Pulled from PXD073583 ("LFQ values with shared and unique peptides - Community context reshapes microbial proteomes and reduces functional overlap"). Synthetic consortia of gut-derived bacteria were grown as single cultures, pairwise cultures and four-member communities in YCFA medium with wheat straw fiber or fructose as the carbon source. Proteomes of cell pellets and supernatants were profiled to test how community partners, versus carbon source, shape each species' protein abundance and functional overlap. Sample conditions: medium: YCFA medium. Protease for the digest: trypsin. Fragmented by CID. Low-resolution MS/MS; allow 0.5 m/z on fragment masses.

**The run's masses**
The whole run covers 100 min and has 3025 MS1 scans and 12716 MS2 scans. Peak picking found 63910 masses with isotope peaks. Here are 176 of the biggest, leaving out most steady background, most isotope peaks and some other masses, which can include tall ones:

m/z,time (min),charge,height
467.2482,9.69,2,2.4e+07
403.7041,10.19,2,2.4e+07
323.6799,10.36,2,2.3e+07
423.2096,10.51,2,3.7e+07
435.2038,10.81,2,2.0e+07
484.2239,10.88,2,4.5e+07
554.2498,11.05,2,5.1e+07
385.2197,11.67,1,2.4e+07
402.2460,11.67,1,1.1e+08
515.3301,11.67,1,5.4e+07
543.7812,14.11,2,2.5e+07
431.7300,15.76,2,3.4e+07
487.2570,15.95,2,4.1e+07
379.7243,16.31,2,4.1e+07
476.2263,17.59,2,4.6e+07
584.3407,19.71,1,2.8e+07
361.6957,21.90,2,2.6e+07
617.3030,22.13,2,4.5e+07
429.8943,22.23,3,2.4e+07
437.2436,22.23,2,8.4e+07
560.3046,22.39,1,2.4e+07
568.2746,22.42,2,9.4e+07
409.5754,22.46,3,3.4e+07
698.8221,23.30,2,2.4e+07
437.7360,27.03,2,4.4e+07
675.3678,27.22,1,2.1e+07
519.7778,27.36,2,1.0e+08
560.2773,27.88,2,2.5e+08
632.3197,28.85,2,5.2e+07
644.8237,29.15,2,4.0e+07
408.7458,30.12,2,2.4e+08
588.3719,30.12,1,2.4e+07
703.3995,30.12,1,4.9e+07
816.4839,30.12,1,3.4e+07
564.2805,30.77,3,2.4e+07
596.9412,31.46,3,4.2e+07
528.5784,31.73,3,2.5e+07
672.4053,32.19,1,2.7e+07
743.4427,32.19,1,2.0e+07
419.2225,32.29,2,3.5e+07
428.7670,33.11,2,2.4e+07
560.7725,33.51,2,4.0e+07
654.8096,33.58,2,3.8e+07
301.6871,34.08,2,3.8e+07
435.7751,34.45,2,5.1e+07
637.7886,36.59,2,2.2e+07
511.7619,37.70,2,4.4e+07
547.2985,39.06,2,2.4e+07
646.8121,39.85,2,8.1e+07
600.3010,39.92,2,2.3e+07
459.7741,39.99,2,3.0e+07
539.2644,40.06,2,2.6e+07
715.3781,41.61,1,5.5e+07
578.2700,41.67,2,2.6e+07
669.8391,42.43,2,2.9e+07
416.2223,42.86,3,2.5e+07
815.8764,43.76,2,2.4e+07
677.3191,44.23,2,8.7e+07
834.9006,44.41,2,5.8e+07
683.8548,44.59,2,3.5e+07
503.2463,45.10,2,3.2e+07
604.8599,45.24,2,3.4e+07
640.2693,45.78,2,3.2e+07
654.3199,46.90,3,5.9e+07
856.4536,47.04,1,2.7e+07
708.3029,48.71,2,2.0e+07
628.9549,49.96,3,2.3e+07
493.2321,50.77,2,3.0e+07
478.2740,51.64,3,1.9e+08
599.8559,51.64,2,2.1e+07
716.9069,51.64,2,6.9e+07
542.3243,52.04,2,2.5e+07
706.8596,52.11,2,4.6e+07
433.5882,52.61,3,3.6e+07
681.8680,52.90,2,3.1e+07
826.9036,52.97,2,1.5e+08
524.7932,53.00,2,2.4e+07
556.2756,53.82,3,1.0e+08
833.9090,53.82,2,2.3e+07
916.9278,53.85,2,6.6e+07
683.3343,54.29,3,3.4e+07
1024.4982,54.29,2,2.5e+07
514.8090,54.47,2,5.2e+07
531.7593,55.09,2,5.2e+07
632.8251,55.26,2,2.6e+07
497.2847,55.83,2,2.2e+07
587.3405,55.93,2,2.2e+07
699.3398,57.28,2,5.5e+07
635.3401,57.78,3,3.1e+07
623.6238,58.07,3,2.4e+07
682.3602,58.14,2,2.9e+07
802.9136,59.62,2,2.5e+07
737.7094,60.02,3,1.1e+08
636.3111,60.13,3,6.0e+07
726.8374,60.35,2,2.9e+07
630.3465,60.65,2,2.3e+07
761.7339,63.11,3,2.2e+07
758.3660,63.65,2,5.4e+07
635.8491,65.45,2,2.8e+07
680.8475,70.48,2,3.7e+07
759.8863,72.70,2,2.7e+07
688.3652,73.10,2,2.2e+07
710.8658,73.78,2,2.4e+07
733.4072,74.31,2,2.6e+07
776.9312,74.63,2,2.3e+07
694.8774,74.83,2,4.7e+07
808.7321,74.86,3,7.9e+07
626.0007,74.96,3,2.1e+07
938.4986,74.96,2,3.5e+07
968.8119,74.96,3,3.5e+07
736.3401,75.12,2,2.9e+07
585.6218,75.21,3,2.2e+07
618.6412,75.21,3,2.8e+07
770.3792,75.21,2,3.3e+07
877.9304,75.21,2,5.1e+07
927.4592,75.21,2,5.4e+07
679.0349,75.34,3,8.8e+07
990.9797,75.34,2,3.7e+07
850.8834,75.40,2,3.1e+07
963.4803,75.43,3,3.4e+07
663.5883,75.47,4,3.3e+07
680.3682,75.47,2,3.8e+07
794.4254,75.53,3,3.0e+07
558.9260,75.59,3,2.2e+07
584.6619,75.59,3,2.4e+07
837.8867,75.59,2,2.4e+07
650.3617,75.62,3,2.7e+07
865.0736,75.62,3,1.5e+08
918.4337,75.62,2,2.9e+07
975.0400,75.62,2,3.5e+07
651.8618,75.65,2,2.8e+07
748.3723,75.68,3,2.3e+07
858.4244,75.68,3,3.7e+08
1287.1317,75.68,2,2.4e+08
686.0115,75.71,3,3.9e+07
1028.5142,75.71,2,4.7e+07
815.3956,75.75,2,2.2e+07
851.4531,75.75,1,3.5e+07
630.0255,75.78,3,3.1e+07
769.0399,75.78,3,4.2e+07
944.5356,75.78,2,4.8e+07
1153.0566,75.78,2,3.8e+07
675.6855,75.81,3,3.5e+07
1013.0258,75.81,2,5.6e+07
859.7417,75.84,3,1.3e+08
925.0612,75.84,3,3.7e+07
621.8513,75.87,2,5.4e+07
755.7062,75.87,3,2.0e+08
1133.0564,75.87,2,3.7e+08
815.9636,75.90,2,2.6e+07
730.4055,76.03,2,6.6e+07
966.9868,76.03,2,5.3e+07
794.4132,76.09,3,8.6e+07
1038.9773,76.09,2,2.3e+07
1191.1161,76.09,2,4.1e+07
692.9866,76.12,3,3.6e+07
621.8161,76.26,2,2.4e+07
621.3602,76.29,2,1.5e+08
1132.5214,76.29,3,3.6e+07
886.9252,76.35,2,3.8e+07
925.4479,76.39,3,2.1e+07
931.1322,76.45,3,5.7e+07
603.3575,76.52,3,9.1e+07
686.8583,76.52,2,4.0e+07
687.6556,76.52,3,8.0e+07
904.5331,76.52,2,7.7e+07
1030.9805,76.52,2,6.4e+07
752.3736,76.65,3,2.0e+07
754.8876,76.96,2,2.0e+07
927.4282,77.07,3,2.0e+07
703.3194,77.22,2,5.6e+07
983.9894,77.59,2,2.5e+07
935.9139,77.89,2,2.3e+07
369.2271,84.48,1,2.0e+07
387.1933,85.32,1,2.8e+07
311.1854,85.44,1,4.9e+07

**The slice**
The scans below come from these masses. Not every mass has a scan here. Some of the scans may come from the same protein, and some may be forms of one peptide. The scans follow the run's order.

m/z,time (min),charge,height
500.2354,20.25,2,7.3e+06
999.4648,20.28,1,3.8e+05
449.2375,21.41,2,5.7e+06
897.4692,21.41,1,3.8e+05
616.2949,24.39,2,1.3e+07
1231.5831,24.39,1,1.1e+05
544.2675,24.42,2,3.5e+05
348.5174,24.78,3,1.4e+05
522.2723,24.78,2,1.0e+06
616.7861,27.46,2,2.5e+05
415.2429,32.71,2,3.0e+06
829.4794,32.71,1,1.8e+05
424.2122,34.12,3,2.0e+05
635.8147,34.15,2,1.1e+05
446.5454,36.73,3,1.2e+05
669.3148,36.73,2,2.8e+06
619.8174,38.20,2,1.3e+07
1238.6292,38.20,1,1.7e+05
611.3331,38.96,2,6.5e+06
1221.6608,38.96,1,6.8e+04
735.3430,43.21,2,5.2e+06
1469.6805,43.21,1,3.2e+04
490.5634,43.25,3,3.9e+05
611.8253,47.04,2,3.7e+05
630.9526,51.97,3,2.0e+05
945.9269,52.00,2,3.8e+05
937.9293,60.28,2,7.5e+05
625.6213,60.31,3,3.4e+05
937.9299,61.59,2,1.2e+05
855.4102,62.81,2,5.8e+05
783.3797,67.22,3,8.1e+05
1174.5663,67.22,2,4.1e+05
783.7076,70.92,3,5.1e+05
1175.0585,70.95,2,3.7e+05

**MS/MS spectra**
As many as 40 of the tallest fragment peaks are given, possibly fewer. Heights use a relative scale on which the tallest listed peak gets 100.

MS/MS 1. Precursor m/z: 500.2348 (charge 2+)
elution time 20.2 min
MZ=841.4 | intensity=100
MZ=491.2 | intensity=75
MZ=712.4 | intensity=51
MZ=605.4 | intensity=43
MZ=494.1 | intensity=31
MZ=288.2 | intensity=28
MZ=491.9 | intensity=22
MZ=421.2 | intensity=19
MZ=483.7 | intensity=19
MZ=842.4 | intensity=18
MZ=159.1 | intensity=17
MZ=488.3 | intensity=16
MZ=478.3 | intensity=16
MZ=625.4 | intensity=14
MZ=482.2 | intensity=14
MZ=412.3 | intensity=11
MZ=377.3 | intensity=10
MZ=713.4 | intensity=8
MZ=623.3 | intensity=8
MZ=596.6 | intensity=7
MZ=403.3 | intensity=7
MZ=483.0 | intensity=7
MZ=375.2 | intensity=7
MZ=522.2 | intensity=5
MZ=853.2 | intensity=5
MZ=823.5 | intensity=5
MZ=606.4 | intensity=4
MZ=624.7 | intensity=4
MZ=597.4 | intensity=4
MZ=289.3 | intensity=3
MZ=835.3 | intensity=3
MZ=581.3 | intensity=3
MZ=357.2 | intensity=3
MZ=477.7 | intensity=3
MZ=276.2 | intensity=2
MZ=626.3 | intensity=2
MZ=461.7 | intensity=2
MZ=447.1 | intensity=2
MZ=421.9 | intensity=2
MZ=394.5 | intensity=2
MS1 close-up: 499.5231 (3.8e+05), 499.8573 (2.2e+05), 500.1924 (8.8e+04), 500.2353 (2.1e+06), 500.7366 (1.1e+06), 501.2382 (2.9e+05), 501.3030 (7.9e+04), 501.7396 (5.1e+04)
Proposed peptide: SAESFTTEK, confident, 99%
Source protein: Cell wall-associated hydrolase, NlpC family (SAMN02745229_03525, A0A1M6DH98, Butyrivibrio fibrisolvens)
Peak labels: 276.2 = y(2); 377.3 = y(3); 478.3 = y(4); 625.4 = y(5); 712.4 = y(6); 841.4 = y(7); 421.2 = y(7) 2+; 159.1 = b(2); 288.2 = b(3); 375.2 = b(4); 522.2 = b(5); 623.3 = b(6); 823.5 = y(7)-H2O; 412.3 = y(7)-H2O 2+; 357.2 = b(4)-H2O; 605.4 = b(6)-H2O; 835.3 = b(8)-H2O; 491.2 = p-H2O 2+; 606.4 = b(6)-H2O iso1; 626.3 = y(5) iso1; 713.4 = y(6) iso1; 842.4 = y(7) iso1

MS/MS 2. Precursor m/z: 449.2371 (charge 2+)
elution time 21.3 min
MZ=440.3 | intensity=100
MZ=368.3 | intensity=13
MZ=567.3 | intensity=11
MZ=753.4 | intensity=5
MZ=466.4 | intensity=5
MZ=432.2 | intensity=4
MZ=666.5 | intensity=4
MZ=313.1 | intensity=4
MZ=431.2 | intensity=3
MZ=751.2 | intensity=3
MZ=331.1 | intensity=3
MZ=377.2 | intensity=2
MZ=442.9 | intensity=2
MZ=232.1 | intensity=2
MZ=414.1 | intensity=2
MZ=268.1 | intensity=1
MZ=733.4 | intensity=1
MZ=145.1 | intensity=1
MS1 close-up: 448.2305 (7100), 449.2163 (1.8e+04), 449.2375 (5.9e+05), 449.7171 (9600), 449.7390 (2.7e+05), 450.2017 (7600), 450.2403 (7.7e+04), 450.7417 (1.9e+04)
Proposed peptide: SGSVTGYVK, confident, 99%
Source protein: Cell wall-associated hydrolase, NlpC family (SAMN02745229_03525, A0A1M6DH98, Butyrivibrio fibrisolvens)
Peak labels: 466.4 = y(4); 567.3 = y(5); 666.5 = y(6); 753.4 = y(7); 377.2 = y(7) 2+; 145.1 = b(2); 232.1 = b(3); 331.1 = b(4); 432.2 = b(5); 368.3 = y(7)-H2O 2+; 313.1 = b(4)-H2O; 414.1 = b(5)-H2O; 733.4 = b(8)-H2O; 440.3 = p-H2O 2+

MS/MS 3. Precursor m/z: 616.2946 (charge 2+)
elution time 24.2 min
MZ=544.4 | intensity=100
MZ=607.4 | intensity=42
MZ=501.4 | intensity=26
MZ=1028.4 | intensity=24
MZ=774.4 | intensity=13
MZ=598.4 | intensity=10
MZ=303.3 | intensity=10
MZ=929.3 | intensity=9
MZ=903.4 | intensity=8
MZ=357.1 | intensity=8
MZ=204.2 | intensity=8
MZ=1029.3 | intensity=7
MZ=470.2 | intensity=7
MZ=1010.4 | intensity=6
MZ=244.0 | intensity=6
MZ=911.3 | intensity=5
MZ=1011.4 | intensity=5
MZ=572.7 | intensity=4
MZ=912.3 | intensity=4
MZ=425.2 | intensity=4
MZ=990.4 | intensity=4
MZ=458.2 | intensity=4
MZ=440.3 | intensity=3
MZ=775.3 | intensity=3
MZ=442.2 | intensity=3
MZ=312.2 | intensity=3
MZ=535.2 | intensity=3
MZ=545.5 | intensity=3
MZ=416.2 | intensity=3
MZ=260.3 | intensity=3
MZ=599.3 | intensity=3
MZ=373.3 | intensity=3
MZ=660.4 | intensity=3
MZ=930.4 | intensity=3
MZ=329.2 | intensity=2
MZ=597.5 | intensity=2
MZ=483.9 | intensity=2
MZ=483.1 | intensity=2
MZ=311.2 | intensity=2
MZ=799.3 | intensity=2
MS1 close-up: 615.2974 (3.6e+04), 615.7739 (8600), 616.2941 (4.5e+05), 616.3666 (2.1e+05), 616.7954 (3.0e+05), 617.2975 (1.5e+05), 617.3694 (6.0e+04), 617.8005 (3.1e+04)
Proposed peptide: SGPSENDEIVGK, confident, 99%
Source protein: Cell wall-associated hydrolase, NlpC family (SAMN02745229_03525, A0A1M6DH98, Butyrivibrio fibrisolvens)
Peak labels: 204.2 = y(2); 303.3 = y(3); 416.2 = y(4); 660.4 = y(6); 774.4 = y(7); 903.4 = y(8); 990.4 = y(9); 544.4 = y(10) 2+; 572.7 = y(11) 2+; 329.2 = b(4); 458.2 = b(5); 929.3 = b(9); 1028.4 = b(10); 311.2 = b(4)-H2O; 440.3 = b(5)-H2O; 799.3 = b(8)-NH3; 911.3 = b(9)-H2O; 1010.4 = b(10)-H2O; 607.4 = p-H2O 2+; 775.3 = y(7) iso1; 930.4 = b(9) iso1; 1029.3 = b(10) iso1

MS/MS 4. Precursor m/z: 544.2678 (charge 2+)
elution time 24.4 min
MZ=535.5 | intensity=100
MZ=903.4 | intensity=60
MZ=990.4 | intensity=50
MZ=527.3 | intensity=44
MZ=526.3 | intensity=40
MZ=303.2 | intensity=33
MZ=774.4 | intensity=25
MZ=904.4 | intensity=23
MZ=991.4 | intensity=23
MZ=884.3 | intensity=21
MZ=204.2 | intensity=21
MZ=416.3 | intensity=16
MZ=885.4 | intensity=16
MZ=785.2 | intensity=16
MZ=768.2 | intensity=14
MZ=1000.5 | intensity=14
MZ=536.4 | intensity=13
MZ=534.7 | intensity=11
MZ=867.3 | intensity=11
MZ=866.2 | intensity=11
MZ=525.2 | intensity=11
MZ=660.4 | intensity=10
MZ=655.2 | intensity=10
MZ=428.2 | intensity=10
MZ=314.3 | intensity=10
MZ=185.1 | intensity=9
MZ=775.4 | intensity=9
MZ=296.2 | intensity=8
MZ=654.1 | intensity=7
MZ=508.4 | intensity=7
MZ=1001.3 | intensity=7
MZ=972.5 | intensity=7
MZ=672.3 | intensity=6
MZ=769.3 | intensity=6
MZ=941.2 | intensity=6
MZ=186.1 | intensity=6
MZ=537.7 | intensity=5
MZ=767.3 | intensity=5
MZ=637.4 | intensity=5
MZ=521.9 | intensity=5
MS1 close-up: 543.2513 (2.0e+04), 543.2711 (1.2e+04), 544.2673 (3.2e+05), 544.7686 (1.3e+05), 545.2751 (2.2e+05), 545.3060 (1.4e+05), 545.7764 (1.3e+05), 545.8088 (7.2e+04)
Against scan 3, the neutral mass is about 144.05 Da lighter. The two peak together, so the shorter may have broken off the longer in the ion source. The peaks in common include scan 3's y(2), y(3), y(4), y(6), y(7), y(8) and y(9). Shifted by that mass: scan 3's b(4) to 185.1 (b(2) here), b(5) to 314.3 (b(3) here), b(9) to 785.2 (b(7) here), b(10) to 884.3 (b(8) here).
Proposed peptide: PSENDEIVGK, confident, 99%
Source protein: Cell wall-associated hydrolase, NlpC family (SAMN02745229_03525, A0A1M6DH98, Butyrivibrio fibrisolvens)
Peak labels: 204.2 = y(2); 303.2 = y(3); 416.3 = y(4); 660.4 = y(6); 774.4 = y(7); 903.4 = y(8); 990.4 = y(9); 185.1 = b(2); 314.3 = b(3); 428.2 = b(4); 672.3 = b(6); 785.2 = b(7); 884.3 = b(8); 527.3 = y(5)-H2O; 972.5 = y(9)-H2O; 296.2 = b(3)-H2O; 525.2 = b(5)-H2O; 654.1 = b(6)-H2O; 655.2 = b(6)-NH3; 767.3 = b(7)-H2O; 867.3 = b(8)-NH3; 535.5 = p-H2O 2+; 775.4 = y(7) iso1; 904.4 = y(8) iso1; 991.4 = y(9) iso1

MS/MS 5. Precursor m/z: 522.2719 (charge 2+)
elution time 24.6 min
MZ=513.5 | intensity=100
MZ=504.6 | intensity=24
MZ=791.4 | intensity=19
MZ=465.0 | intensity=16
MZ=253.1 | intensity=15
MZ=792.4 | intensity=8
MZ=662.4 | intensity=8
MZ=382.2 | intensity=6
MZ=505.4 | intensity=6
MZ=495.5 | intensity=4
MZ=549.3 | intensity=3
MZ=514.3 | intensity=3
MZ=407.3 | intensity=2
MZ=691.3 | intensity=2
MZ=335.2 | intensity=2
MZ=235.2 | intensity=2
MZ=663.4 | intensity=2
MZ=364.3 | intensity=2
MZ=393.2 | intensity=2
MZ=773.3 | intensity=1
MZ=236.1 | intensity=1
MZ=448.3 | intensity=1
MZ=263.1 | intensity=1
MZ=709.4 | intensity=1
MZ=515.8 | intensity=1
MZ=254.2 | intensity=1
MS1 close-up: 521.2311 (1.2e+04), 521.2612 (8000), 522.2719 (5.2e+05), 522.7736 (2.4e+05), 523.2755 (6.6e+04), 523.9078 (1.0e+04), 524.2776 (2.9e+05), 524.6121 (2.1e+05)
Proposed peptide: DHELTITSK, confident, 99%
Source protein: Anthranilate synthase component 1 (trpE, A0A1M5W621, Butyrivibrio fibrisolvens)
Peak labels: 335.2 = y(3); 549.3 = y(5); 662.4 = y(6); 791.4 = y(7); 465.0 = y(8) 2+; 253.1 = b(2); 382.2 = b(3); 709.4 = b(6); 235.2 = b(2)-H2O; 691.3 = b(6)-H2O; 513.5 = p-H2O 2+; 663.4 = y(6) iso1

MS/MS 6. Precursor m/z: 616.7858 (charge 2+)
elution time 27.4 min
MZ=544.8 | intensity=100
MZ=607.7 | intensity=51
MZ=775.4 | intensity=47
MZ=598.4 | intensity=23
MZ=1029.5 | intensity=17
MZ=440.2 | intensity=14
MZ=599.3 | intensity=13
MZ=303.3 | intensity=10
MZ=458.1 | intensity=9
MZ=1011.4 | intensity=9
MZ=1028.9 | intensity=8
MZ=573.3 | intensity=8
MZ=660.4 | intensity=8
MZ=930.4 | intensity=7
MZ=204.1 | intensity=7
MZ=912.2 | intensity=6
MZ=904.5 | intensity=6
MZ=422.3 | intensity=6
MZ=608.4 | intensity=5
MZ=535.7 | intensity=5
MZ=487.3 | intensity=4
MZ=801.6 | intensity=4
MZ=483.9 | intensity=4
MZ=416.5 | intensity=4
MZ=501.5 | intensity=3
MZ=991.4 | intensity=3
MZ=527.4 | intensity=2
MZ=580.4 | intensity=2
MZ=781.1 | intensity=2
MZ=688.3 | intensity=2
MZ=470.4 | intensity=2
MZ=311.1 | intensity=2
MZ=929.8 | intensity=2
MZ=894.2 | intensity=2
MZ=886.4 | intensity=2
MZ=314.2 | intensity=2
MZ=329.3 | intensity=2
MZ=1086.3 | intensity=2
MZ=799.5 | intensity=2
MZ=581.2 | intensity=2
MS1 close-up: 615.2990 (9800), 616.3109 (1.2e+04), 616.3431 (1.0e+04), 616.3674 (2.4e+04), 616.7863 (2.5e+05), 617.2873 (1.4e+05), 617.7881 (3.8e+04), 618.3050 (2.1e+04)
Relative to scan 3, this peptide measures about 0.98 Da heavier. Recurring here: that scan's b(4), b(5), y(2), y(3), y(4), y(6) and y(10) 2+.
Proposed peptide: SGPSEN(deam)DEIVGK, confident, 99%
Source protein: Cell wall-associated hydrolase, NlpC family (SAMN02745229_03525, A0A1M6DH98, Butyrivibrio fibrisolvens)
Peak labels: 204.1 = y(2); 303.3 = y(3); 416.5 = y(4); 660.4 = y(6); 775.4 = y(7); 904.5 = y(8); 991.4 = y(9); 544.8 = y(10) 2+; 329.3 = b(4); 458.1 = b(5); 573.3 = b(6); 688.3 = b(7); 930.4 = b(9); 1029.5 = b(10); 527.4 = y(5)-H2O; 886.4 = y(8)-H2O; 487.3 = y(9)-H2O 2+; 311.1 = b(4)-H2O; 440.2 = b(5)-H2O; 799.5 = b(8)-H2O; 1011.4 = b(10)-H2O; 607.7 = p-H2O 2+

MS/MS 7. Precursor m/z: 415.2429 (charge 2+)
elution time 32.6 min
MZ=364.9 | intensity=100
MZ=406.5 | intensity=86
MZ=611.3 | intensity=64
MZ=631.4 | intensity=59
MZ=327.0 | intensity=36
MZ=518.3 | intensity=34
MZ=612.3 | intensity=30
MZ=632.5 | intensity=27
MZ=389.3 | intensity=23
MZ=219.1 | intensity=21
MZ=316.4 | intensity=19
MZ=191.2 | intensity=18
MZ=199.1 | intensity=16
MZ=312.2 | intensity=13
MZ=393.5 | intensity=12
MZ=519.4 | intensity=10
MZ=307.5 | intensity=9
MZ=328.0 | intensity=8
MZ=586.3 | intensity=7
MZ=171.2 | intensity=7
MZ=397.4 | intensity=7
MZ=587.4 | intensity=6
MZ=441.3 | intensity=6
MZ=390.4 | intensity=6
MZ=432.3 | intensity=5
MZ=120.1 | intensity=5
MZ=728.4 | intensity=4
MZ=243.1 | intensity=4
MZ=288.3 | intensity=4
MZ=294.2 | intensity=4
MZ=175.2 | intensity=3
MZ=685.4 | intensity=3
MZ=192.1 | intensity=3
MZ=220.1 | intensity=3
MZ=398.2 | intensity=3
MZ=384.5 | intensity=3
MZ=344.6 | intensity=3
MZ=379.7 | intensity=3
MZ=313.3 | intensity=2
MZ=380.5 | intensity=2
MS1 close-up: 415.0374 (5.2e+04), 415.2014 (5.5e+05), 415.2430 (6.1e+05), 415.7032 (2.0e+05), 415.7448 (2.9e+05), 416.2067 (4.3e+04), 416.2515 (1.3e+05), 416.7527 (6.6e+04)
Proposed peptide: TPLETLR, confident, 99%
Source protein: Anthranilate synthase component 1 (trpE, A0A1M5W621, Butyrivibrio fibrisolvens)
Peak labels: 175.2 = y(1); 288.3 = y(2); 389.3 = y(3); 518.3 = y(4); 631.4 = y(5); 316.4 = y(5) 2+; 728.4 = y(6); 364.9 = y(6) 2+; 199.1 = b(2); 312.2 = b(3); 441.3 = b(4); 307.5 = y(5)-H2O 2+; 294.2 = b(3)-H2O; 171.2 = a(2); 406.5 = p-H2O 2+; 390.4 = y(3) iso1; 519.4 = y(4) iso1; 632.5 = y(5) iso1

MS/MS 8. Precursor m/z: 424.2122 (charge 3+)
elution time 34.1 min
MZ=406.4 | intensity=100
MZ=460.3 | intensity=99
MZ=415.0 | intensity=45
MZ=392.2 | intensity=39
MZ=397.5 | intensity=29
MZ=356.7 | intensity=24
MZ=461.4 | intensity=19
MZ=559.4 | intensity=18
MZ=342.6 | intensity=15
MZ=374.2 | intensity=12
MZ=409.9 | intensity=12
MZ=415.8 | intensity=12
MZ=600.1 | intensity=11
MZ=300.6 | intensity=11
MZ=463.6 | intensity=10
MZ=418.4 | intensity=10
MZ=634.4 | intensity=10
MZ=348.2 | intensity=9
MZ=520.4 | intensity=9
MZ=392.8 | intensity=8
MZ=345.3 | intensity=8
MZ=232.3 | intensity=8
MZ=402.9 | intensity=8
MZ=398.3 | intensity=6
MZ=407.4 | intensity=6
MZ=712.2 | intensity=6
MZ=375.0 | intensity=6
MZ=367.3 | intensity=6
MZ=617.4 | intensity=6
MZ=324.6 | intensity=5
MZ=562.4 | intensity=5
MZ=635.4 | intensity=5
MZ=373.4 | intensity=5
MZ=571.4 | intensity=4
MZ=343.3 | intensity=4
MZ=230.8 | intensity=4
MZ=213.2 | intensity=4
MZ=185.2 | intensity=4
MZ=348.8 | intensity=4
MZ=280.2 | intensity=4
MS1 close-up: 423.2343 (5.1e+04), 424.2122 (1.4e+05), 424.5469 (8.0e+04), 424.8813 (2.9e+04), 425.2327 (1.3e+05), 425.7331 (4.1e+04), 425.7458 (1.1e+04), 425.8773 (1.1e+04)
Proposed peptide: AEHNM(ox)LVDLGR, confident, 99%
Source protein: Anthranilate synthase component 1 (trpE, A0A1M5W621, Butyrivibrio fibrisolvens)
Peak labels: 232.3 = y(2); 345.3 = y(3); 460.3 = y(4); 230.8 = y(4) 2+; 559.4 = y(5); 280.2 = y(5) 2+; 300.6 = b(5) 2+; 712.2 = b(6); 356.7 = b(6) 2+; 406.4 = b(7) 2+; 463.6 = b(8) 2+; 520.4 = b(9) 2+; 418.4 = p-H2O 3+; 461.4 = y(4) iso1

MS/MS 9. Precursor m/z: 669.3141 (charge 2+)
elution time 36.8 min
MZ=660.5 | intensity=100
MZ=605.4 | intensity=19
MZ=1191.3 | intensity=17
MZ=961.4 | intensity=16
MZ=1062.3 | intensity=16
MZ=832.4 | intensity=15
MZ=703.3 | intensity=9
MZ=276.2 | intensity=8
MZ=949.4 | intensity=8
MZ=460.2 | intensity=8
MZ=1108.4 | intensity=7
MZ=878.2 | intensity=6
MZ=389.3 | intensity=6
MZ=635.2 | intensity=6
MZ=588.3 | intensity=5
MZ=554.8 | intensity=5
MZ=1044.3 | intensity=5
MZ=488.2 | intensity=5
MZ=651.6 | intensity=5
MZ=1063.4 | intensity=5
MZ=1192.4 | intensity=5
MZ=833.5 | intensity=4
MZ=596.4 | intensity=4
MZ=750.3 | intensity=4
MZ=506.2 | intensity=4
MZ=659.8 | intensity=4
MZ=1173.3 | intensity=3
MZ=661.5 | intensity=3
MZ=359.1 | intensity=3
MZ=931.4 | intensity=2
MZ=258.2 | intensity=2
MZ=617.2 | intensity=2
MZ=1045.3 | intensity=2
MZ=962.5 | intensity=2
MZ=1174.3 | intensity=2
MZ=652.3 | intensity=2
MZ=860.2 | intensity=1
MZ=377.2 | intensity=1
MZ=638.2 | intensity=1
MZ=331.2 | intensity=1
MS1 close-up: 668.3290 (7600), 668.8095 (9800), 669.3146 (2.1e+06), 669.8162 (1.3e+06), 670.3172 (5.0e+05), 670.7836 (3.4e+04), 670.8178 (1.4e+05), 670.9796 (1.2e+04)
Proposed peptide: GATFEEDQALEK, confident, 99%
Source protein: Anthranilate synthase component 1 (trpE, A0A1M5W621, Butyrivibrio fibrisolvens)
Peak labels: 276.2 = y(2); 389.3 = y(3); 460.2 = y(4); 588.3 = y(5); 703.3 = y(6); 832.4 = y(7); 961.4 = y(8); 1108.4 = y(9); 554.8 = y(9) 2+; 605.4 = y(10) 2+; 377.2 = b(4); 506.2 = b(5); 635.2 = b(6); 750.3 = b(7); 878.2 = b(8); 949.4 = b(9); 1062.3 = b(10); 1191.3 = b(11); 258.2 = y(2)-H2O; 359.1 = b(4)-H2O; 488.2 = b(5)-H2O; 617.2 = b(6)-H2O; 931.4 = b(9)-H2O; 1044.3 = b(10)-H2O; 660.5 = p-H2O 2+; 833.5 = y(7) iso1; 962.5 = y(8) iso1; 1063.4 = b(10) iso1; 1192.4 = b(11) iso1

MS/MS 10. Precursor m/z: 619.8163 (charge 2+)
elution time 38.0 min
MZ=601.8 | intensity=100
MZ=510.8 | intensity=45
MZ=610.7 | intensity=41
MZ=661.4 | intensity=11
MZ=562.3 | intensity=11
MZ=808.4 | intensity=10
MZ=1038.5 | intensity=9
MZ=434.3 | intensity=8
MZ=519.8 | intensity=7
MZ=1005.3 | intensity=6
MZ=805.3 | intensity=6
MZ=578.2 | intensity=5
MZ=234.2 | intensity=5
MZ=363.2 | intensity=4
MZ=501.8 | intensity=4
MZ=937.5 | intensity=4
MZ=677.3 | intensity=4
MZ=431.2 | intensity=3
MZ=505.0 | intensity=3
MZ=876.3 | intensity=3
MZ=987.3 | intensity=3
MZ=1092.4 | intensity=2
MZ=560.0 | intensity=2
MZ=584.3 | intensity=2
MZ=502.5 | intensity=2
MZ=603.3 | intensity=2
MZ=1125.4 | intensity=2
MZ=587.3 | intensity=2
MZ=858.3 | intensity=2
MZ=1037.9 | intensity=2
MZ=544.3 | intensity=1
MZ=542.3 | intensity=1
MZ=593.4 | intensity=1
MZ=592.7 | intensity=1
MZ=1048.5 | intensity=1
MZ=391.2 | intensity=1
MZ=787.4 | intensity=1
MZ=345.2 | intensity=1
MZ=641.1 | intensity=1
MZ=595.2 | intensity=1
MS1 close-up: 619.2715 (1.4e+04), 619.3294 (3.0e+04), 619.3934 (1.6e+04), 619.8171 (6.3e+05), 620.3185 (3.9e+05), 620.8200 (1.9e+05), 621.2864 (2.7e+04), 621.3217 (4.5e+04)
Proposed peptide: LSTEFVQAESK, confident, 99%
Source protein: Cell wall-associated hydrolase, NlpC family (SAMN02745229_03525, A0A1M6DH98, Butyrivibrio fibrisolvens)
Peak labels: 234.2 = y(2); 363.2 = y(3); 434.3 = y(4); 562.3 = y(5); 661.4 = y(6); 808.4 = y(7); 937.5 = y(8); 1038.5 = y(9); 519.8 = y(9) 2+; 431.2 = b(4); 578.2 = b(5); 677.3 = b(6); 805.3 = b(7); 876.3 = b(8); 1005.3 = b(9); 1092.4 = b(10); 510.8 = y(9)-H2O 2+; 987.3 = b(9)-H2O; 610.7 = p-H2O 2+

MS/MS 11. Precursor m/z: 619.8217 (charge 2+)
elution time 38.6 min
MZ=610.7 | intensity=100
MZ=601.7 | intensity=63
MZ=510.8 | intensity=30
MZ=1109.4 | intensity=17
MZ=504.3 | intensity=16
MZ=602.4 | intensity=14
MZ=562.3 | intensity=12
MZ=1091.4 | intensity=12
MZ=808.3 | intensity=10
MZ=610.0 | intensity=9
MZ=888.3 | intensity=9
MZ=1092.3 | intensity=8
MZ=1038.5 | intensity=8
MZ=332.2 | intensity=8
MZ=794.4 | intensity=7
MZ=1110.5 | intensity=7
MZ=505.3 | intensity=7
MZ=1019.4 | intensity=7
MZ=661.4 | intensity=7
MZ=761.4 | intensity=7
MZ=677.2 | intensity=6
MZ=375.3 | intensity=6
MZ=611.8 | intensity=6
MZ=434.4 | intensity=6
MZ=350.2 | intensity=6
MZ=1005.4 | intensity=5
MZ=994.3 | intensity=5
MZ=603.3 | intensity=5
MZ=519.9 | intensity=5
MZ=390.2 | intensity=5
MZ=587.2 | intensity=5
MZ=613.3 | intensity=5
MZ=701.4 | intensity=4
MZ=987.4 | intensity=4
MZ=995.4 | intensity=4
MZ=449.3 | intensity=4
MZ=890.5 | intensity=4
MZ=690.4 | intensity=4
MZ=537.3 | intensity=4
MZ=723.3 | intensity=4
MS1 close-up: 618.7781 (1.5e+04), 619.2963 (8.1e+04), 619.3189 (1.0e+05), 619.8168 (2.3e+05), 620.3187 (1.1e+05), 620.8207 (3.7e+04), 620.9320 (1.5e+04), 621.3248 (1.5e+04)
The same precursor as scan 10. The peaks in common include scan 10's b(6), b(9), y(4), y(5), y(6), y(7), y(9) and y(9) 2+.
Proposed peptide: LSTEFVQAESK, probable, 90%
Source protein: Cell wall-associated hydrolase, NlpC family (SAMN02745229_03525, A0A1M6DH98, Butyrivibrio fibrisolvens)
Peak labels: 434.4 = y(4); 562.3 = y(5); 661.4 = y(6); 808.3 = y(7); 1038.5 = y(9); 519.9 = y(9) 2+; 677.2 = b(6); 1005.4 = b(9); 510.8 = y(9)-H2O 2+; 987.4 = b(9)-H2O; 610.7 = p-H2O 2+

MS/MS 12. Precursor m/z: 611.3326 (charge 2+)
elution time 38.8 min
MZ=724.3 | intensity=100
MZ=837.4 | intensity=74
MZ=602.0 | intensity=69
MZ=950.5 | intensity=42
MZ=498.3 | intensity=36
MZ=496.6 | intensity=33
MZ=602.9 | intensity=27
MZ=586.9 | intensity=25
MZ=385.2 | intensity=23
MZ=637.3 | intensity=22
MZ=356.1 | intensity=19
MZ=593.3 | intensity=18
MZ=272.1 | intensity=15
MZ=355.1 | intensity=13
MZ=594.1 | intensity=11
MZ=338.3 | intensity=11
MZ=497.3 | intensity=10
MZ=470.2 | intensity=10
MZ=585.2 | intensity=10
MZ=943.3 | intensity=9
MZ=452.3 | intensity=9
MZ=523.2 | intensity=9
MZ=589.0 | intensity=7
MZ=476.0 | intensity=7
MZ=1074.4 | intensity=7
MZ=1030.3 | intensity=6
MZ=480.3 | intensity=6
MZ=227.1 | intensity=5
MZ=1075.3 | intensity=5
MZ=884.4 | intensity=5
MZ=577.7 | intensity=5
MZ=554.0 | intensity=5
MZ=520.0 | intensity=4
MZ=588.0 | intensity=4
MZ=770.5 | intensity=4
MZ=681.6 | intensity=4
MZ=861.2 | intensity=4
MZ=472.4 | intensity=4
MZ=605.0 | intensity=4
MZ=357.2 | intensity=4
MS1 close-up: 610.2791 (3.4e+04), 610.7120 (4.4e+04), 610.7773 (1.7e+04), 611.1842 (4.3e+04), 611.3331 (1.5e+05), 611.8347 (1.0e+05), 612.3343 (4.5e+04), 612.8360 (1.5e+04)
Proposed peptide: TGIIISNANYR, confident, 99%
Source protein: Cell wall-associated hydrolase, NlpC family (SAMN02745229_03525, A0A1M6DH98, Butyrivibrio fibrisolvens)
Peak labels: 338.3 = y(2); 452.3 = y(3); 523.2 = y(4); 637.3 = y(5); 724.3 = y(6); 837.4 = y(7); 950.5 = y(8); 476.0 = y(8) 2+; 272.1 = b(3); 385.2 = b(4); 498.3 = b(5); 585.2 = b(6); 770.5 = b(8); 884.4 = b(9); 480.3 = b(5)-H2O; 602.0 = p-H2O 2+

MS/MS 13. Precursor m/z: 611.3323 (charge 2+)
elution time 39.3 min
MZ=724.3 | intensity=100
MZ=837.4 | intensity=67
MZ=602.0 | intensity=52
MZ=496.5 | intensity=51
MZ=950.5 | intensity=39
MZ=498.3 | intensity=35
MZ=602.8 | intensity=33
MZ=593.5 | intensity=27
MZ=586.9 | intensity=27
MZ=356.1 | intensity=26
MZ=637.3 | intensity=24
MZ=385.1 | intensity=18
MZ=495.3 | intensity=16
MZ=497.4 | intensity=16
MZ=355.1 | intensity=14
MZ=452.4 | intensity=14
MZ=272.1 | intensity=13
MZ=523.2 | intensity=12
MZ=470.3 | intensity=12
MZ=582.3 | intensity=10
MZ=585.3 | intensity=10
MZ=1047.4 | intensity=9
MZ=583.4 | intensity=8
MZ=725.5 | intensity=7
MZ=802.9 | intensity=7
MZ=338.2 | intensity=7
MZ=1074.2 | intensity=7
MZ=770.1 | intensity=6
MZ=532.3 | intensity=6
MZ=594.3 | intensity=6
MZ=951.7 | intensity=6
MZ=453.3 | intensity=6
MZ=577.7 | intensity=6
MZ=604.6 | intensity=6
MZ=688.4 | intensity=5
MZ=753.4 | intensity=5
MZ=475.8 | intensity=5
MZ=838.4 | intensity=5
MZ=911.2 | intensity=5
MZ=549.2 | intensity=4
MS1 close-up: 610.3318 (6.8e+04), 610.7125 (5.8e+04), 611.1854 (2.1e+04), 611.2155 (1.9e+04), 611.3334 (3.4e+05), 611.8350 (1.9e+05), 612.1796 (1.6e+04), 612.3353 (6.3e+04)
Same precursor as scan 12. Shared peaks include scan 12's b(6), y(2), y(4), y(5), y(6), y(7), y(8) and y(8) 2+.
Proposed peptide: TGIIISNANYR, confident, 99%
Source protein: Cell wall-associated hydrolase, NlpC family (SAMN02745229_03525, A0A1M6DH98, Butyrivibrio fibrisolvens)
Peak labels: 338.2 = y(2); 523.2 = y(4); 637.3 = y(5); 724.3 = y(6); 837.4 = y(7); 950.5 = y(8); 475.8 = y(8) 2+; 532.3 = y(9) 2+; 272.1 = b(3); 385.1 = b(4); 498.3 = b(5); 585.3 = b(6); 1047.4 = b(10); 753.4 = b(8)-NH3; 470.3 = a(5); 602.0 = p-H2O 2+; 725.5 = y(6) iso1; 838.4 = y(7) iso1; 951.7 = y(8) iso1

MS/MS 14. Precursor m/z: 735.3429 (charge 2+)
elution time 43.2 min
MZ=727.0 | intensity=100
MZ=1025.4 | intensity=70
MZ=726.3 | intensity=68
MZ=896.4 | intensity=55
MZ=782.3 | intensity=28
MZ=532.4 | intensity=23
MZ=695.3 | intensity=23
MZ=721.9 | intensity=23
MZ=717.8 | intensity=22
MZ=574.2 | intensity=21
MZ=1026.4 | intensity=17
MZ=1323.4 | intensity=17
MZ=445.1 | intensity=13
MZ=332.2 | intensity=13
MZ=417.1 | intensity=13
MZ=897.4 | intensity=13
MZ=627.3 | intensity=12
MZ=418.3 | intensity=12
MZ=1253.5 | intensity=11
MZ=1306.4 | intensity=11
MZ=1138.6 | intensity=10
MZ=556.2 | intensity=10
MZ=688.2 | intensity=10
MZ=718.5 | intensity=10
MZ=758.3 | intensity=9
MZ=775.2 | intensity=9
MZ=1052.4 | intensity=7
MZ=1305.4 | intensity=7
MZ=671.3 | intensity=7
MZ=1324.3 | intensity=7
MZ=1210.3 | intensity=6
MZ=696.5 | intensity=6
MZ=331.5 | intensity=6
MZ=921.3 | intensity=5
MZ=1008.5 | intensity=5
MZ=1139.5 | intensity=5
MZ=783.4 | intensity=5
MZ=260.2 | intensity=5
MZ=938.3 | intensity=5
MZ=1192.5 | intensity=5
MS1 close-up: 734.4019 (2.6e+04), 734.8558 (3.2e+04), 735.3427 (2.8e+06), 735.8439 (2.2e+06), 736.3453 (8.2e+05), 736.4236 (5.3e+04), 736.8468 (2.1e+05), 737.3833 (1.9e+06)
Proposed peptide: TDDIENSYNSALK, confident, 99%
Source protein: Anthranilate synthase component 1 (trpE, A0A1M5W621, Butyrivibrio fibrisolvens)
Peak labels: 260.2 = y(2); 532.4 = y(5); 695.3 = y(6); 782.3 = y(7); 896.4 = y(8); 1025.4 = y(9); 1138.6 = y(10); 1253.5 = y(11); 627.3 = y(11) 2+; 332.2 = b(3); 445.1 = b(4); 574.2 = b(5); 688.2 = b(6); 775.2 = b(7); 938.3 = b(8); 1052.4 = b(9); 1323.4 = b(12); 1008.5 = y(9)-NH3; 556.2 = b(5)-H2O; 671.3 = b(6)-NH3; 758.3 = b(7)-NH3; 921.3 = b(8)-NH3; 1192.5 = b(11)-H2O; 1305.4 = b(12)-H2O; 417.1 = a(4); 726.3 = p-H2O 2+; 696.5 = y(6) iso1; 783.4 = y(7) iso1; 897.4 = y(8) iso1; 1026.4 = y(9) iso1; 1324.3 = b(12) iso1

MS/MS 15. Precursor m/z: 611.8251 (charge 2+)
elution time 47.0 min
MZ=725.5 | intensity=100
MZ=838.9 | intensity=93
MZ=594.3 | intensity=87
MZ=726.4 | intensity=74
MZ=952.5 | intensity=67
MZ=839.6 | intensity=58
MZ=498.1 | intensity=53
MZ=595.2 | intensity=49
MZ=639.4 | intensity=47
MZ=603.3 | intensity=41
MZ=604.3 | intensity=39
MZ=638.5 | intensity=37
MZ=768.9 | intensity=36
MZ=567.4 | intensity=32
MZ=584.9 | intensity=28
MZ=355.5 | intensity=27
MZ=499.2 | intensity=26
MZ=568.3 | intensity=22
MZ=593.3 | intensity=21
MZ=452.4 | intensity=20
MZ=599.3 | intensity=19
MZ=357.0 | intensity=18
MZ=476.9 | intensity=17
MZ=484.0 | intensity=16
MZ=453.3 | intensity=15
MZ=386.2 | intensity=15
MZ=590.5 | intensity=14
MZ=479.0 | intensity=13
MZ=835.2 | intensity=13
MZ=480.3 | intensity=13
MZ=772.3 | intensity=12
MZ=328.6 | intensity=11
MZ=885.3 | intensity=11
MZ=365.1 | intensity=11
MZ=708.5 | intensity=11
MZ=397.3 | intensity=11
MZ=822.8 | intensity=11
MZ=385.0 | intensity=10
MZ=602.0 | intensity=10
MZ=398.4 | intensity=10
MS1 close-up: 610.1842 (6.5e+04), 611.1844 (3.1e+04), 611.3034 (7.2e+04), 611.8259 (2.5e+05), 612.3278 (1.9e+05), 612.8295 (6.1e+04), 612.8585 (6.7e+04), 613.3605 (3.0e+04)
Proposed peptide: TGIIISN(deam)ANYR, possible, 55%; or TGIIISNAN(deam)YR, possible, 40%
Source protein: Cell wall-associated hydrolase, NlpC family (SAMN02745229_03525, A0A1M6DH98, Butyrivibrio fibrisolvens)
Peak labels (top candidate): 452.4 = y(3); 638.5 = y(5); 725.5 = y(6); 708.5 = y(6)-NH3; 567.4 = b(6)-H2O

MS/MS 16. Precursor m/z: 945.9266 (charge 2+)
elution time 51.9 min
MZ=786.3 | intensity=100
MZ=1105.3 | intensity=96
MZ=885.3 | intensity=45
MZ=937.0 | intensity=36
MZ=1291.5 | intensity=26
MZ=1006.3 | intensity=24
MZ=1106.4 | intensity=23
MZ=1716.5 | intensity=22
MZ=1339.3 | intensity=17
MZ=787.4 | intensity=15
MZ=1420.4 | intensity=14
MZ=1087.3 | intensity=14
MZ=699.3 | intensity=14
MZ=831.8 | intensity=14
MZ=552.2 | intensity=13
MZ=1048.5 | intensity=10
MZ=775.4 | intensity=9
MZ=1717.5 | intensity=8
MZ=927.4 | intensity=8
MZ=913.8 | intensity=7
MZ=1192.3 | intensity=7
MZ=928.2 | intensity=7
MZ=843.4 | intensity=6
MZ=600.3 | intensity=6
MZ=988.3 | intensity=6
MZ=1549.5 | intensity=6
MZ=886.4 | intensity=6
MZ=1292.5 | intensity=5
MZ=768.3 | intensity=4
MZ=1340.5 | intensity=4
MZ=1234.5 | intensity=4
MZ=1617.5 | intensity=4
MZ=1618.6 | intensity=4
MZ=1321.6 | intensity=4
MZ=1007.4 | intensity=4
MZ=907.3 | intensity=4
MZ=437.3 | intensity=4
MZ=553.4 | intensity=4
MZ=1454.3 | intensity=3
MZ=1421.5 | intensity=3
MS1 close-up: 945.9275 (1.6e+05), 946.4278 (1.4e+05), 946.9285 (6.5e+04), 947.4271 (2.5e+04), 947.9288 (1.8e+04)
Proposed peptide: VEIEEGEGYVSM(ox)DYVR, confident, 99%
Source protein: Cell wall-associated hydrolase, NlpC family (SAMN02745229_03525, A0A1M6DH98, Butyrivibrio fibrisolvens)
Peak labels: 437.3 = y(3); 552.2 = y(4); 699.3 = y(5); 885.3 = y(7); 1048.5 = y(8); 1105.3 = y(9); 1234.5 = y(10); 1291.5 = y(11); 1420.4 = y(12); 1549.5 = y(13); 775.4 = y(13) 2+; 831.8 = y(14) 2+; 600.3 = b(5); 843.4 = b(8); 1006.3 = b(9); 1192.3 = b(11); 1339.3 = b(12); 1454.3 = b(13); 1617.5 = b(14); 1716.5 = b(15); 988.3 = b(9)-H2O; 1321.6 = b(12)-H2O; 786.3 = y(6) or b(7); 1087.3 = b(10)-H2O or y(9)-H2O; 937.0 = p-H2O 2+; 886.4 = y(7) iso1; 1007.4 = b(9) iso1; 1106.4 = y(9) iso1; 1292.5 = y(11) iso1; 1421.5 = y(12) iso1; 1618.6 = b(14) iso1; 1717.5 = b(15) iso1

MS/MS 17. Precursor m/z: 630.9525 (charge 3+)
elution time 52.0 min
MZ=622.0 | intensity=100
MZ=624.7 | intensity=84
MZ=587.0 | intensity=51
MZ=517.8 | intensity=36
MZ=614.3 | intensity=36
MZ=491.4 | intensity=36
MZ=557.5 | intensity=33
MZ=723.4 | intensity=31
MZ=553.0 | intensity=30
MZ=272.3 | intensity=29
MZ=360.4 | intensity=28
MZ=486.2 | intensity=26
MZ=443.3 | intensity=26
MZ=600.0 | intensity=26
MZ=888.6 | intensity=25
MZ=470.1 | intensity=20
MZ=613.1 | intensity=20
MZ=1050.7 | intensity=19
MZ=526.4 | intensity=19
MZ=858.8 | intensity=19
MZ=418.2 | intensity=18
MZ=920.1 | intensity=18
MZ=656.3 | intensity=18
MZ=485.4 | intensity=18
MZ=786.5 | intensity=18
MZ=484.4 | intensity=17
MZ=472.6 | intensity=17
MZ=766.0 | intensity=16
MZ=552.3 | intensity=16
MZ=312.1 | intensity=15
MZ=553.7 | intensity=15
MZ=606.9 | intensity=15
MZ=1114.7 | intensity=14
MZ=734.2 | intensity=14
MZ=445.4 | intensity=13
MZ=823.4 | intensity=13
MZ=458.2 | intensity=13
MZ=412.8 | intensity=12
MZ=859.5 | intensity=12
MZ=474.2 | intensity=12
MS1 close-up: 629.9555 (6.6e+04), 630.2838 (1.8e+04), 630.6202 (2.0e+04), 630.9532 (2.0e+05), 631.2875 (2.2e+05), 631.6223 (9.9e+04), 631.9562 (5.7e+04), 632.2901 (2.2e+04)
Proposed peptide: VEIEEGEGYVSM(ox)DYVR, probable, 90%
Source protein: Cell wall-associated hydrolase, NlpC family (SAMN02745229_03525, A0A1M6DH98, Butyrivibrio fibrisolvens)
Peak labels: 552.3 = y(4); 443.3 = y(7) 2+ or a(4); 553.7 = y(9) 2+ or b(10) 2+; 786.5 = y(6) or b(7)

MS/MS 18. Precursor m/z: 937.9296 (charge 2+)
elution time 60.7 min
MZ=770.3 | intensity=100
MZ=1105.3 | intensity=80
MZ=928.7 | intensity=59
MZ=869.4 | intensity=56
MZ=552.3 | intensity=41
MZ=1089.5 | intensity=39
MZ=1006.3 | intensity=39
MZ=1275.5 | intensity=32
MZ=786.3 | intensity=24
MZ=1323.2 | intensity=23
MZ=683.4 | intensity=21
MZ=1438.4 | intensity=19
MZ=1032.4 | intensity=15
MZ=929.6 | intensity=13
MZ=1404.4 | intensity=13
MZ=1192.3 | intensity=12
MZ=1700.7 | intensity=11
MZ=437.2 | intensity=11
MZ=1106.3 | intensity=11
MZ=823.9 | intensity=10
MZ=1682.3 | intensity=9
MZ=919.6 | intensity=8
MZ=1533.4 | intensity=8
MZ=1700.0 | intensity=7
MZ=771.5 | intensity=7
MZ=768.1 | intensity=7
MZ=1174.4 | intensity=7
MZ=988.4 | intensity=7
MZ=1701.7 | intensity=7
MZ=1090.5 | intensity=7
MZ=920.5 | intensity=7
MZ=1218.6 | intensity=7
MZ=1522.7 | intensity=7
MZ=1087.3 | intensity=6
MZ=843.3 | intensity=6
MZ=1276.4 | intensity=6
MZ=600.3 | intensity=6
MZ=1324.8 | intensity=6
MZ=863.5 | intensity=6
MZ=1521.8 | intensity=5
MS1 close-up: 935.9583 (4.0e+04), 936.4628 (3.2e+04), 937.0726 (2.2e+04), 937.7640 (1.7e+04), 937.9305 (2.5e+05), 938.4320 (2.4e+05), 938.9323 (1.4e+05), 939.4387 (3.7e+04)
Compared with scan 16, this peptide measures about 15.99 Da lighter. The peaks in common include scan 16's b(5), b(8), b(9), b(11), y(3) and y(4). Moved by the same mass: scan 16's b(12) to 1323.2, b(13) to 1438.4, b(15) to 1700.7, y(5) to 683.4, y(7) to 869.4.
Proposed peptide: VEIEEGEGYVSMDYVR, confident, 99%
Source protein: Cell wall-associated hydrolase, NlpC family (SAMN02745229_03525, A0A1M6DH98, Butyrivibrio fibrisolvens)
Peak labels: 437.2 = y(3); 552.3 = y(4); 683.4 = y(5); 770.3 = y(6); 869.4 = y(7); 1032.4 = y(8); 1089.5 = y(9); 1218.6 = y(10); 1275.5 = y(11); 1404.4 = y(12); 1533.4 = y(13); 823.9 = y(14) 2+; 600.3 = b(5); 786.3 = b(7); 843.3 = b(8); 1006.3 = b(9); 1105.3 = b(10); 1192.3 = b(11); 1323.2 = b(12); 1438.4 = b(13); 1700.7 = b(15); 768.1 = b(7)-H2O; 988.4 = b(9)-H2O; 1087.3 = b(10)-H2O; 1174.4 = b(11)-H2O; 928.7 = p-H2O 2+; 771.5 = y(6) iso1; 1090.5 = y(9) iso1; 1106.3 = b(10) iso1; 1276.4 = y(11) iso1; 1701.7 = b(15) iso1

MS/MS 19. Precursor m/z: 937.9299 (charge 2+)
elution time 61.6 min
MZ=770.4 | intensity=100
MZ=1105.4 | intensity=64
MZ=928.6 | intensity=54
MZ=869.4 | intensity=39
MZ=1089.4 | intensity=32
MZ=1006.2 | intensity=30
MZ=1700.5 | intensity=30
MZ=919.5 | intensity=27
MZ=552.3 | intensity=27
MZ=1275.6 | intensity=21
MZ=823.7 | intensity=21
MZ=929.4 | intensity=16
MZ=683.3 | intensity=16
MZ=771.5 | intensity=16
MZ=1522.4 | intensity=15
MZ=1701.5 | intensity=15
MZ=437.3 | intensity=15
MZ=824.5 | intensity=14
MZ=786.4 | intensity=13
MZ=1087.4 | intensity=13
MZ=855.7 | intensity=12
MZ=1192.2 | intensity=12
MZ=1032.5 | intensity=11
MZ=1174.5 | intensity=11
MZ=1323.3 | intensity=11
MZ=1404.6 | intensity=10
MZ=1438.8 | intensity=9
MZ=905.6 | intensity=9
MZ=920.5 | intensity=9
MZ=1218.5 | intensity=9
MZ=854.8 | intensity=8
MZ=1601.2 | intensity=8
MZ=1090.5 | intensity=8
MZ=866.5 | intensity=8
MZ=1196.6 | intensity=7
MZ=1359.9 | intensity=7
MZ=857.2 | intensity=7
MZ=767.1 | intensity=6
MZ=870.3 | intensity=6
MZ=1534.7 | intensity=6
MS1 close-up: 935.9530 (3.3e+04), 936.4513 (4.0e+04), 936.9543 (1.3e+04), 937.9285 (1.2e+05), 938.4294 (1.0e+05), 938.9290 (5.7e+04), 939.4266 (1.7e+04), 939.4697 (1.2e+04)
The same precursor as scan 18. The peaks in common include scan 18's y(5), y(6), y(7), y(8), y(9), y(10), y(11) and y(12).
Proposed peptide: VEIEEGEGYVSMDYVR, confident, 99%
Source protein: Cell wall-associated hydrolase, NlpC family (SAMN02745229_03525, A0A1M6DH98, Butyrivibrio fibrisolvens)
Peak labels: 437.3 = y(3); 552.3 = y(4); 683.3 = y(5); 770.4 = y(6); 869.4 = y(7); 1032.5 = y(8); 1089.4 = y(9); 1218.5 = y(10); 1275.6 = y(11); 1404.6 = y(12); 767.1 = y(13) 2+; 786.4 = b(7); 1006.2 = b(9); 1105.4 = b(10); 1438.8 = b(13); 1087.4 = b(10)-H2O; 1174.5 = b(11)-H2O; 928.6 = p-H2O 2+; 771.5 = y(6) iso1; 870.3 = y(7) iso1; 1090.5 = y(9) iso1

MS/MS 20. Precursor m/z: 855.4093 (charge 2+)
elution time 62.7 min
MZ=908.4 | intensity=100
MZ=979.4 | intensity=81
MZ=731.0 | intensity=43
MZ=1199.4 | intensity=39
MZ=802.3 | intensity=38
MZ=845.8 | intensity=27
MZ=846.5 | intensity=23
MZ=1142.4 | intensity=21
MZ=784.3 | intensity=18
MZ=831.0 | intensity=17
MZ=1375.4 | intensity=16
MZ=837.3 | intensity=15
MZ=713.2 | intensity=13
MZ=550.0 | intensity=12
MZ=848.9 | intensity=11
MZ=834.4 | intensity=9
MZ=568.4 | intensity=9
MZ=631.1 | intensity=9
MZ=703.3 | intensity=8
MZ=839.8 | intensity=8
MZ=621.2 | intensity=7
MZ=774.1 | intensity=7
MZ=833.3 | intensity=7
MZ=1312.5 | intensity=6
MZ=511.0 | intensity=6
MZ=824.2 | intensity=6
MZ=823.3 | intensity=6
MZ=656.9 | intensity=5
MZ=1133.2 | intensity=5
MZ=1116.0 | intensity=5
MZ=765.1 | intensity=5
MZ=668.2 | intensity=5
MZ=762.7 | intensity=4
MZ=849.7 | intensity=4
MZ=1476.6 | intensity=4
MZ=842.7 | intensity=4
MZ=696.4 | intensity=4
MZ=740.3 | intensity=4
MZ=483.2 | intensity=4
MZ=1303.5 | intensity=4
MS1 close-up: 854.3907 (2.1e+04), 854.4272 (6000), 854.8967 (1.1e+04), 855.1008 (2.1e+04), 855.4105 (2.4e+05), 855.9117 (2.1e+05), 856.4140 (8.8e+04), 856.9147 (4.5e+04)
Proposed peptide: YSFLGYAPDM(ox)TITSK, confident, 99%
Source protein: Anthranilate synthase component 1 (trpE, A0A1M5W621, Butyrivibrio fibrisolvens)
Peak labels: 696.4 = y(6); 908.4 = y(8); 979.4 = y(9); 1142.4 = y(10); 1199.4 = y(11); 1312.5 = y(12); 656.9 = y(12) 2+; 511.0 = b(4); 568.4 = b(5); 731.0 = b(6); 802.3 = b(7); 1375.4 = b(12); 1476.6 = b(13); 550.0 = b(5)-H2O; 713.2 = b(6)-H2O; 784.3 = b(7)-H2O; 483.2 = a(4); 703.3 = a(6); 846.5 = p-H2O 2+

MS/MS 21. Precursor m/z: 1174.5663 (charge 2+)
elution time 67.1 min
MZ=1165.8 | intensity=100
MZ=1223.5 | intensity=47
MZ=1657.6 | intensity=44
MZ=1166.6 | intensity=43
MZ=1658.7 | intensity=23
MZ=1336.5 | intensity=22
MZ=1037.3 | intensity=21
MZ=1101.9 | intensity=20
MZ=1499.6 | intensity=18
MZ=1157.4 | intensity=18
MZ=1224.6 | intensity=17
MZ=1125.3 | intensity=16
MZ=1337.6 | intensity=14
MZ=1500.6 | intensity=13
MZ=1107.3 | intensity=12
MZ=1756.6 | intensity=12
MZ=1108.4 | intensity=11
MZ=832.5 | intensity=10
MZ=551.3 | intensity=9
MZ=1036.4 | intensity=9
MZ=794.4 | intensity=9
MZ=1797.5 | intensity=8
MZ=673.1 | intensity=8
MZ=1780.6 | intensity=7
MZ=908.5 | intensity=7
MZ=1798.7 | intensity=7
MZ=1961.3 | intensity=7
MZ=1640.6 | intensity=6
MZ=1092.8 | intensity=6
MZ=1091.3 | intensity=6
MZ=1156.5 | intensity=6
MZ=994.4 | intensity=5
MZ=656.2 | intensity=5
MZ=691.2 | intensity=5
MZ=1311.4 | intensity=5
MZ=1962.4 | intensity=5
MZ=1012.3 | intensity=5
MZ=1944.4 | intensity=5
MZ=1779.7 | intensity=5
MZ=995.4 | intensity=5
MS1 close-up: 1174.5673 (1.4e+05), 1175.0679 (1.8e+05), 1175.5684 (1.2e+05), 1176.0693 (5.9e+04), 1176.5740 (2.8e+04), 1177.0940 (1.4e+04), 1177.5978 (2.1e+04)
Proposed peptide: LYNNSVGTYLGEENGWYQIK, confident, 99%
Source protein: Cell wall-associated hydrolase, NlpC family (SAMN02745229_03525, A0A1M6DH98, Butyrivibrio fibrisolvens)
Peak labels: 551.3 = y(4); 794.4 = y(6); 908.5 = y(7); 1037.3 = y(8); 1223.5 = y(10); 1336.5 = y(11); 1499.6 = y(12); 1657.6 = y(14); 1756.6 = y(15); 1036.4 = y(18) 2+; 691.2 = b(6); 1012.3 = b(9); 1125.3 = b(10); 1311.4 = b(12); 1797.5 = b(16); 1640.6 = y(14)-NH3; 673.1 = b(6)-H2O; 832.5 = b(8)-NH3; 994.4 = b(9)-H2O; 1107.3 = b(10)-H2O; 1779.7 = b(16)-H2O; 1780.6 = b(16)-NH3; 1165.8 = p-H2O 2+; 1224.6 = y(10) iso1; 1337.6 = y(11) iso1; 1500.6 = y(12) iso1; 1658.7 = y(14) iso1; 1798.7 = b(16) iso1

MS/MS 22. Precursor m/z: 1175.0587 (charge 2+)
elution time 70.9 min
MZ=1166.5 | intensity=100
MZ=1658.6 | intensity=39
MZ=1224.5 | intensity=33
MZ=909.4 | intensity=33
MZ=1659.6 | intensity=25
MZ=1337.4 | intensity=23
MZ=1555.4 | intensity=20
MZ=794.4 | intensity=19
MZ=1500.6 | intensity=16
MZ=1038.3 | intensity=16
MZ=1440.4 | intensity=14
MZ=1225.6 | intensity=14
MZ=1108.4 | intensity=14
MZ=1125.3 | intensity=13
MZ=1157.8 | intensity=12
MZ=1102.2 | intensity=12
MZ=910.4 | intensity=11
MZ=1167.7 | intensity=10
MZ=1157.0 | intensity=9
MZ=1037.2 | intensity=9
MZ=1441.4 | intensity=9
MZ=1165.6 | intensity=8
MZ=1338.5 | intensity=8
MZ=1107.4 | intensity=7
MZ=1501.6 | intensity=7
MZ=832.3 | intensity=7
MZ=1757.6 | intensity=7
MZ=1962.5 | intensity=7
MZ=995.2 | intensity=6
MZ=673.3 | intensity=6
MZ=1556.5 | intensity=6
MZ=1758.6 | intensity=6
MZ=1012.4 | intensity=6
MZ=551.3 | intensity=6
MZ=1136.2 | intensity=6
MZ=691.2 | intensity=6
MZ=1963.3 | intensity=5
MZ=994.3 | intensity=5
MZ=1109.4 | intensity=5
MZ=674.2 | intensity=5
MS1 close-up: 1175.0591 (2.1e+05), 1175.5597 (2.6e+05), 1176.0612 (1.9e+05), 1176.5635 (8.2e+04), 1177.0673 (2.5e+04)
Compared with scan 21, the neutral mass is about 0.98 Da heavier. Recurring here: scan 21's b(6), b(9), b(10), y(4) and y(6).
Proposed peptide: LYNNSVGTYLGEEN(deam)GWYQIK, confident, 98%
Source protein: Cell wall-associated hydrolase, NlpC family (SAMN02745229_03525, A0A1M6DH98, Butyrivibrio fibrisolvens)
Peak labels: 551.3 = y(4); 794.4 = y(6); 909.4 = y(7); 1038.3 = y(8); 1224.5 = y(10); 1337.4 = y(11); 1500.6 = y(12); 1658.6 = y(14); 1757.6 = y(15); 1037.2 = y(18) 2+; 691.2 = b(6); 1012.4 = b(9); 1125.3 = b(10); 1440.4 = b(13); 1555.4 = b(14); 673.3 = b(6)-H2O; 832.3 = b(8)-NH3; 994.3 = b(9)-H2O; 995.2 = b(9)-NH3; 1107.4 = b(10)-H2O; 1108.4 = b(10)-NH3; 910.4 = y(7) iso1; 1109.4 = b(10)-NH3 iso1; 1225.6 = y(10) iso1; 1338.5 = y(11) iso1; 1441.4 = b(13) iso1; 1501.6 = y(12) iso1; 1556.5 = b(14) iso1; 1659.6 = y(14) iso1; 1758.6 = y(15) iso1

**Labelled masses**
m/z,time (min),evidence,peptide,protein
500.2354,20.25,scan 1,SAESFTTEK,"Cell wall-associated hydrolase, NlpC family (A0A1M6DH98)"
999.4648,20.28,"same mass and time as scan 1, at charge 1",SAESFTTEK,"Cell wall-associated hydrolase, NlpC family (A0A1M6DH98)"
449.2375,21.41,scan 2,SGSVTGYVK,"Cell wall-associated hydrolase, NlpC family (A0A1M6DH98)"
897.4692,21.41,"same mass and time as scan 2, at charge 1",SGSVTGYVK,"Cell wall-associated hydrolase, NlpC family (A0A1M6DH98)"
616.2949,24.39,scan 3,SGPSENDEIVGK,"Cell wall-associated hydrolase, NlpC family (A0A1M6DH98)"
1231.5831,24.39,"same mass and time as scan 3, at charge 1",SGPSENDEIVGK,"Cell wall-associated hydrolase, NlpC family (A0A1M6DH98)"
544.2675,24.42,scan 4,PSENDEIVGK,"Cell wall-associated hydrolase, NlpC family (A0A1M6DH98)"
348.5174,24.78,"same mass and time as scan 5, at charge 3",DHELTITSK,trpE
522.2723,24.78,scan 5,DHELTITSK,trpE
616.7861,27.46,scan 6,SGPSEN(deam)DEIVGK,"Cell wall-associated hydrolase, NlpC family (A0A1M6DH98)"
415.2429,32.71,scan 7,TPLETLR,trpE
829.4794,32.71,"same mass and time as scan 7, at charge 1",TPLETLR,trpE
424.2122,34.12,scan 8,AEHNM(ox)LVDLGR,trpE
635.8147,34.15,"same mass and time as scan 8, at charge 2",AEHNM(ox)LVDLGR,trpE
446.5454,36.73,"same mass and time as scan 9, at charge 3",GATFEEDQALEK,trpE
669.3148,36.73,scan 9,GATFEEDQALEK,trpE
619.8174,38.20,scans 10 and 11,LSTEFVQAESK,"Cell wall-associated hydrolase, NlpC family (A0A1M6DH98)"
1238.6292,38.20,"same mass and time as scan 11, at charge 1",LSTEFVQAESK,"Cell wall-associated hydrolase, NlpC family (A0A1M6DH98)"
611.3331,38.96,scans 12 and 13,TGIIISNANYR,"Cell wall-associated hydrolase, NlpC family (A0A1M6DH98)"
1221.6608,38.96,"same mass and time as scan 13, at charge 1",TGIIISNANYR,"Cell wall-associated hydrolase, NlpC family (A0A1M6DH98)"
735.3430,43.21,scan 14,TDDIENSYNSALK,trpE
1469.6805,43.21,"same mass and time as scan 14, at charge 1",TDDIENSYNSALK,trpE
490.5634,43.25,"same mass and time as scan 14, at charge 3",TDDIENSYNSALK,trpE
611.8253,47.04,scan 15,TGIIISN(deam)ANYR (site uncertain),"Cell wall-associated hydrolase, NlpC family (A0A1M6DH98)"
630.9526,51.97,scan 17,VEIEEGEGYVSM(ox)DYVR,"Cell wall-associated hydrolase, NlpC family (A0A1M6DH98)"
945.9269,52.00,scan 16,VEIEEGEGYVSM(ox)DYVR,"Cell wall-associated hydrolase, NlpC family (A0A1M6DH98)"
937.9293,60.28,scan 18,VEIEEGEGYVSMDYVR,"Cell wall-associated hydrolase, NlpC family (A0A1M6DH98)"
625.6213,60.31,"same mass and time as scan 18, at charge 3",VEIEEGEGYVSMDYVR,"Cell wall-associated hydrolase, NlpC family (A0A1M6DH98)"
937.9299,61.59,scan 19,VEIEEGEGYVSMDYVR,"Cell wall-associated hydrolase, NlpC family (A0A1M6DH98)"
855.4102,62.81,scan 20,YSFLGYAPDM(ox)TITSK,trpE
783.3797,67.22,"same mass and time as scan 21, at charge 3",LYNNSVGTYLGEENGWYQIK,"Cell wall-associated hydrolase, NlpC family (A0A1M6DH98)"
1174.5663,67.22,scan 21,LYNNSVGTYLGEENGWYQIK,"Cell wall-associated hydrolase, NlpC family (A0A1M6DH98)"
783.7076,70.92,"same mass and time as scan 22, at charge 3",LYNNSVGTYLGEEN(deam)GWYQIK,"Cell wall-associated hydrolase, NlpC family (A0A1M6DH98)"
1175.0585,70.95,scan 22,LYNNSVGTYLGEEN(deam)GWYQIK,"Cell wall-associated hydrolase, NlpC family (A0A1M6DH98)"

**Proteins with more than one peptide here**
- Scans 1, 2, 3, 4, 6, 10, 11, 12, 13, 15, 16, 17, 18, 19, 21 and 22: 8 peptides of Cell wall-associated hydrolase, NlpC family (SAMN02745229_03525, A0A1M6DH98, Butyrivibrio fibrisolvens). These scans cover residues 140-180, 243-269, 305-313 and 409-419 of its 428 residues.
- Scans 5, 7, 8, 9, 14 and 20: 6 peptides of Anthranilate synthase component 1 (trpE, A0A1M5W621, Butyrivibrio fibrisolvens). These scans cover residues 33-39, 63-86, 178-190, 311-322 and 332-342 of its 488 residues.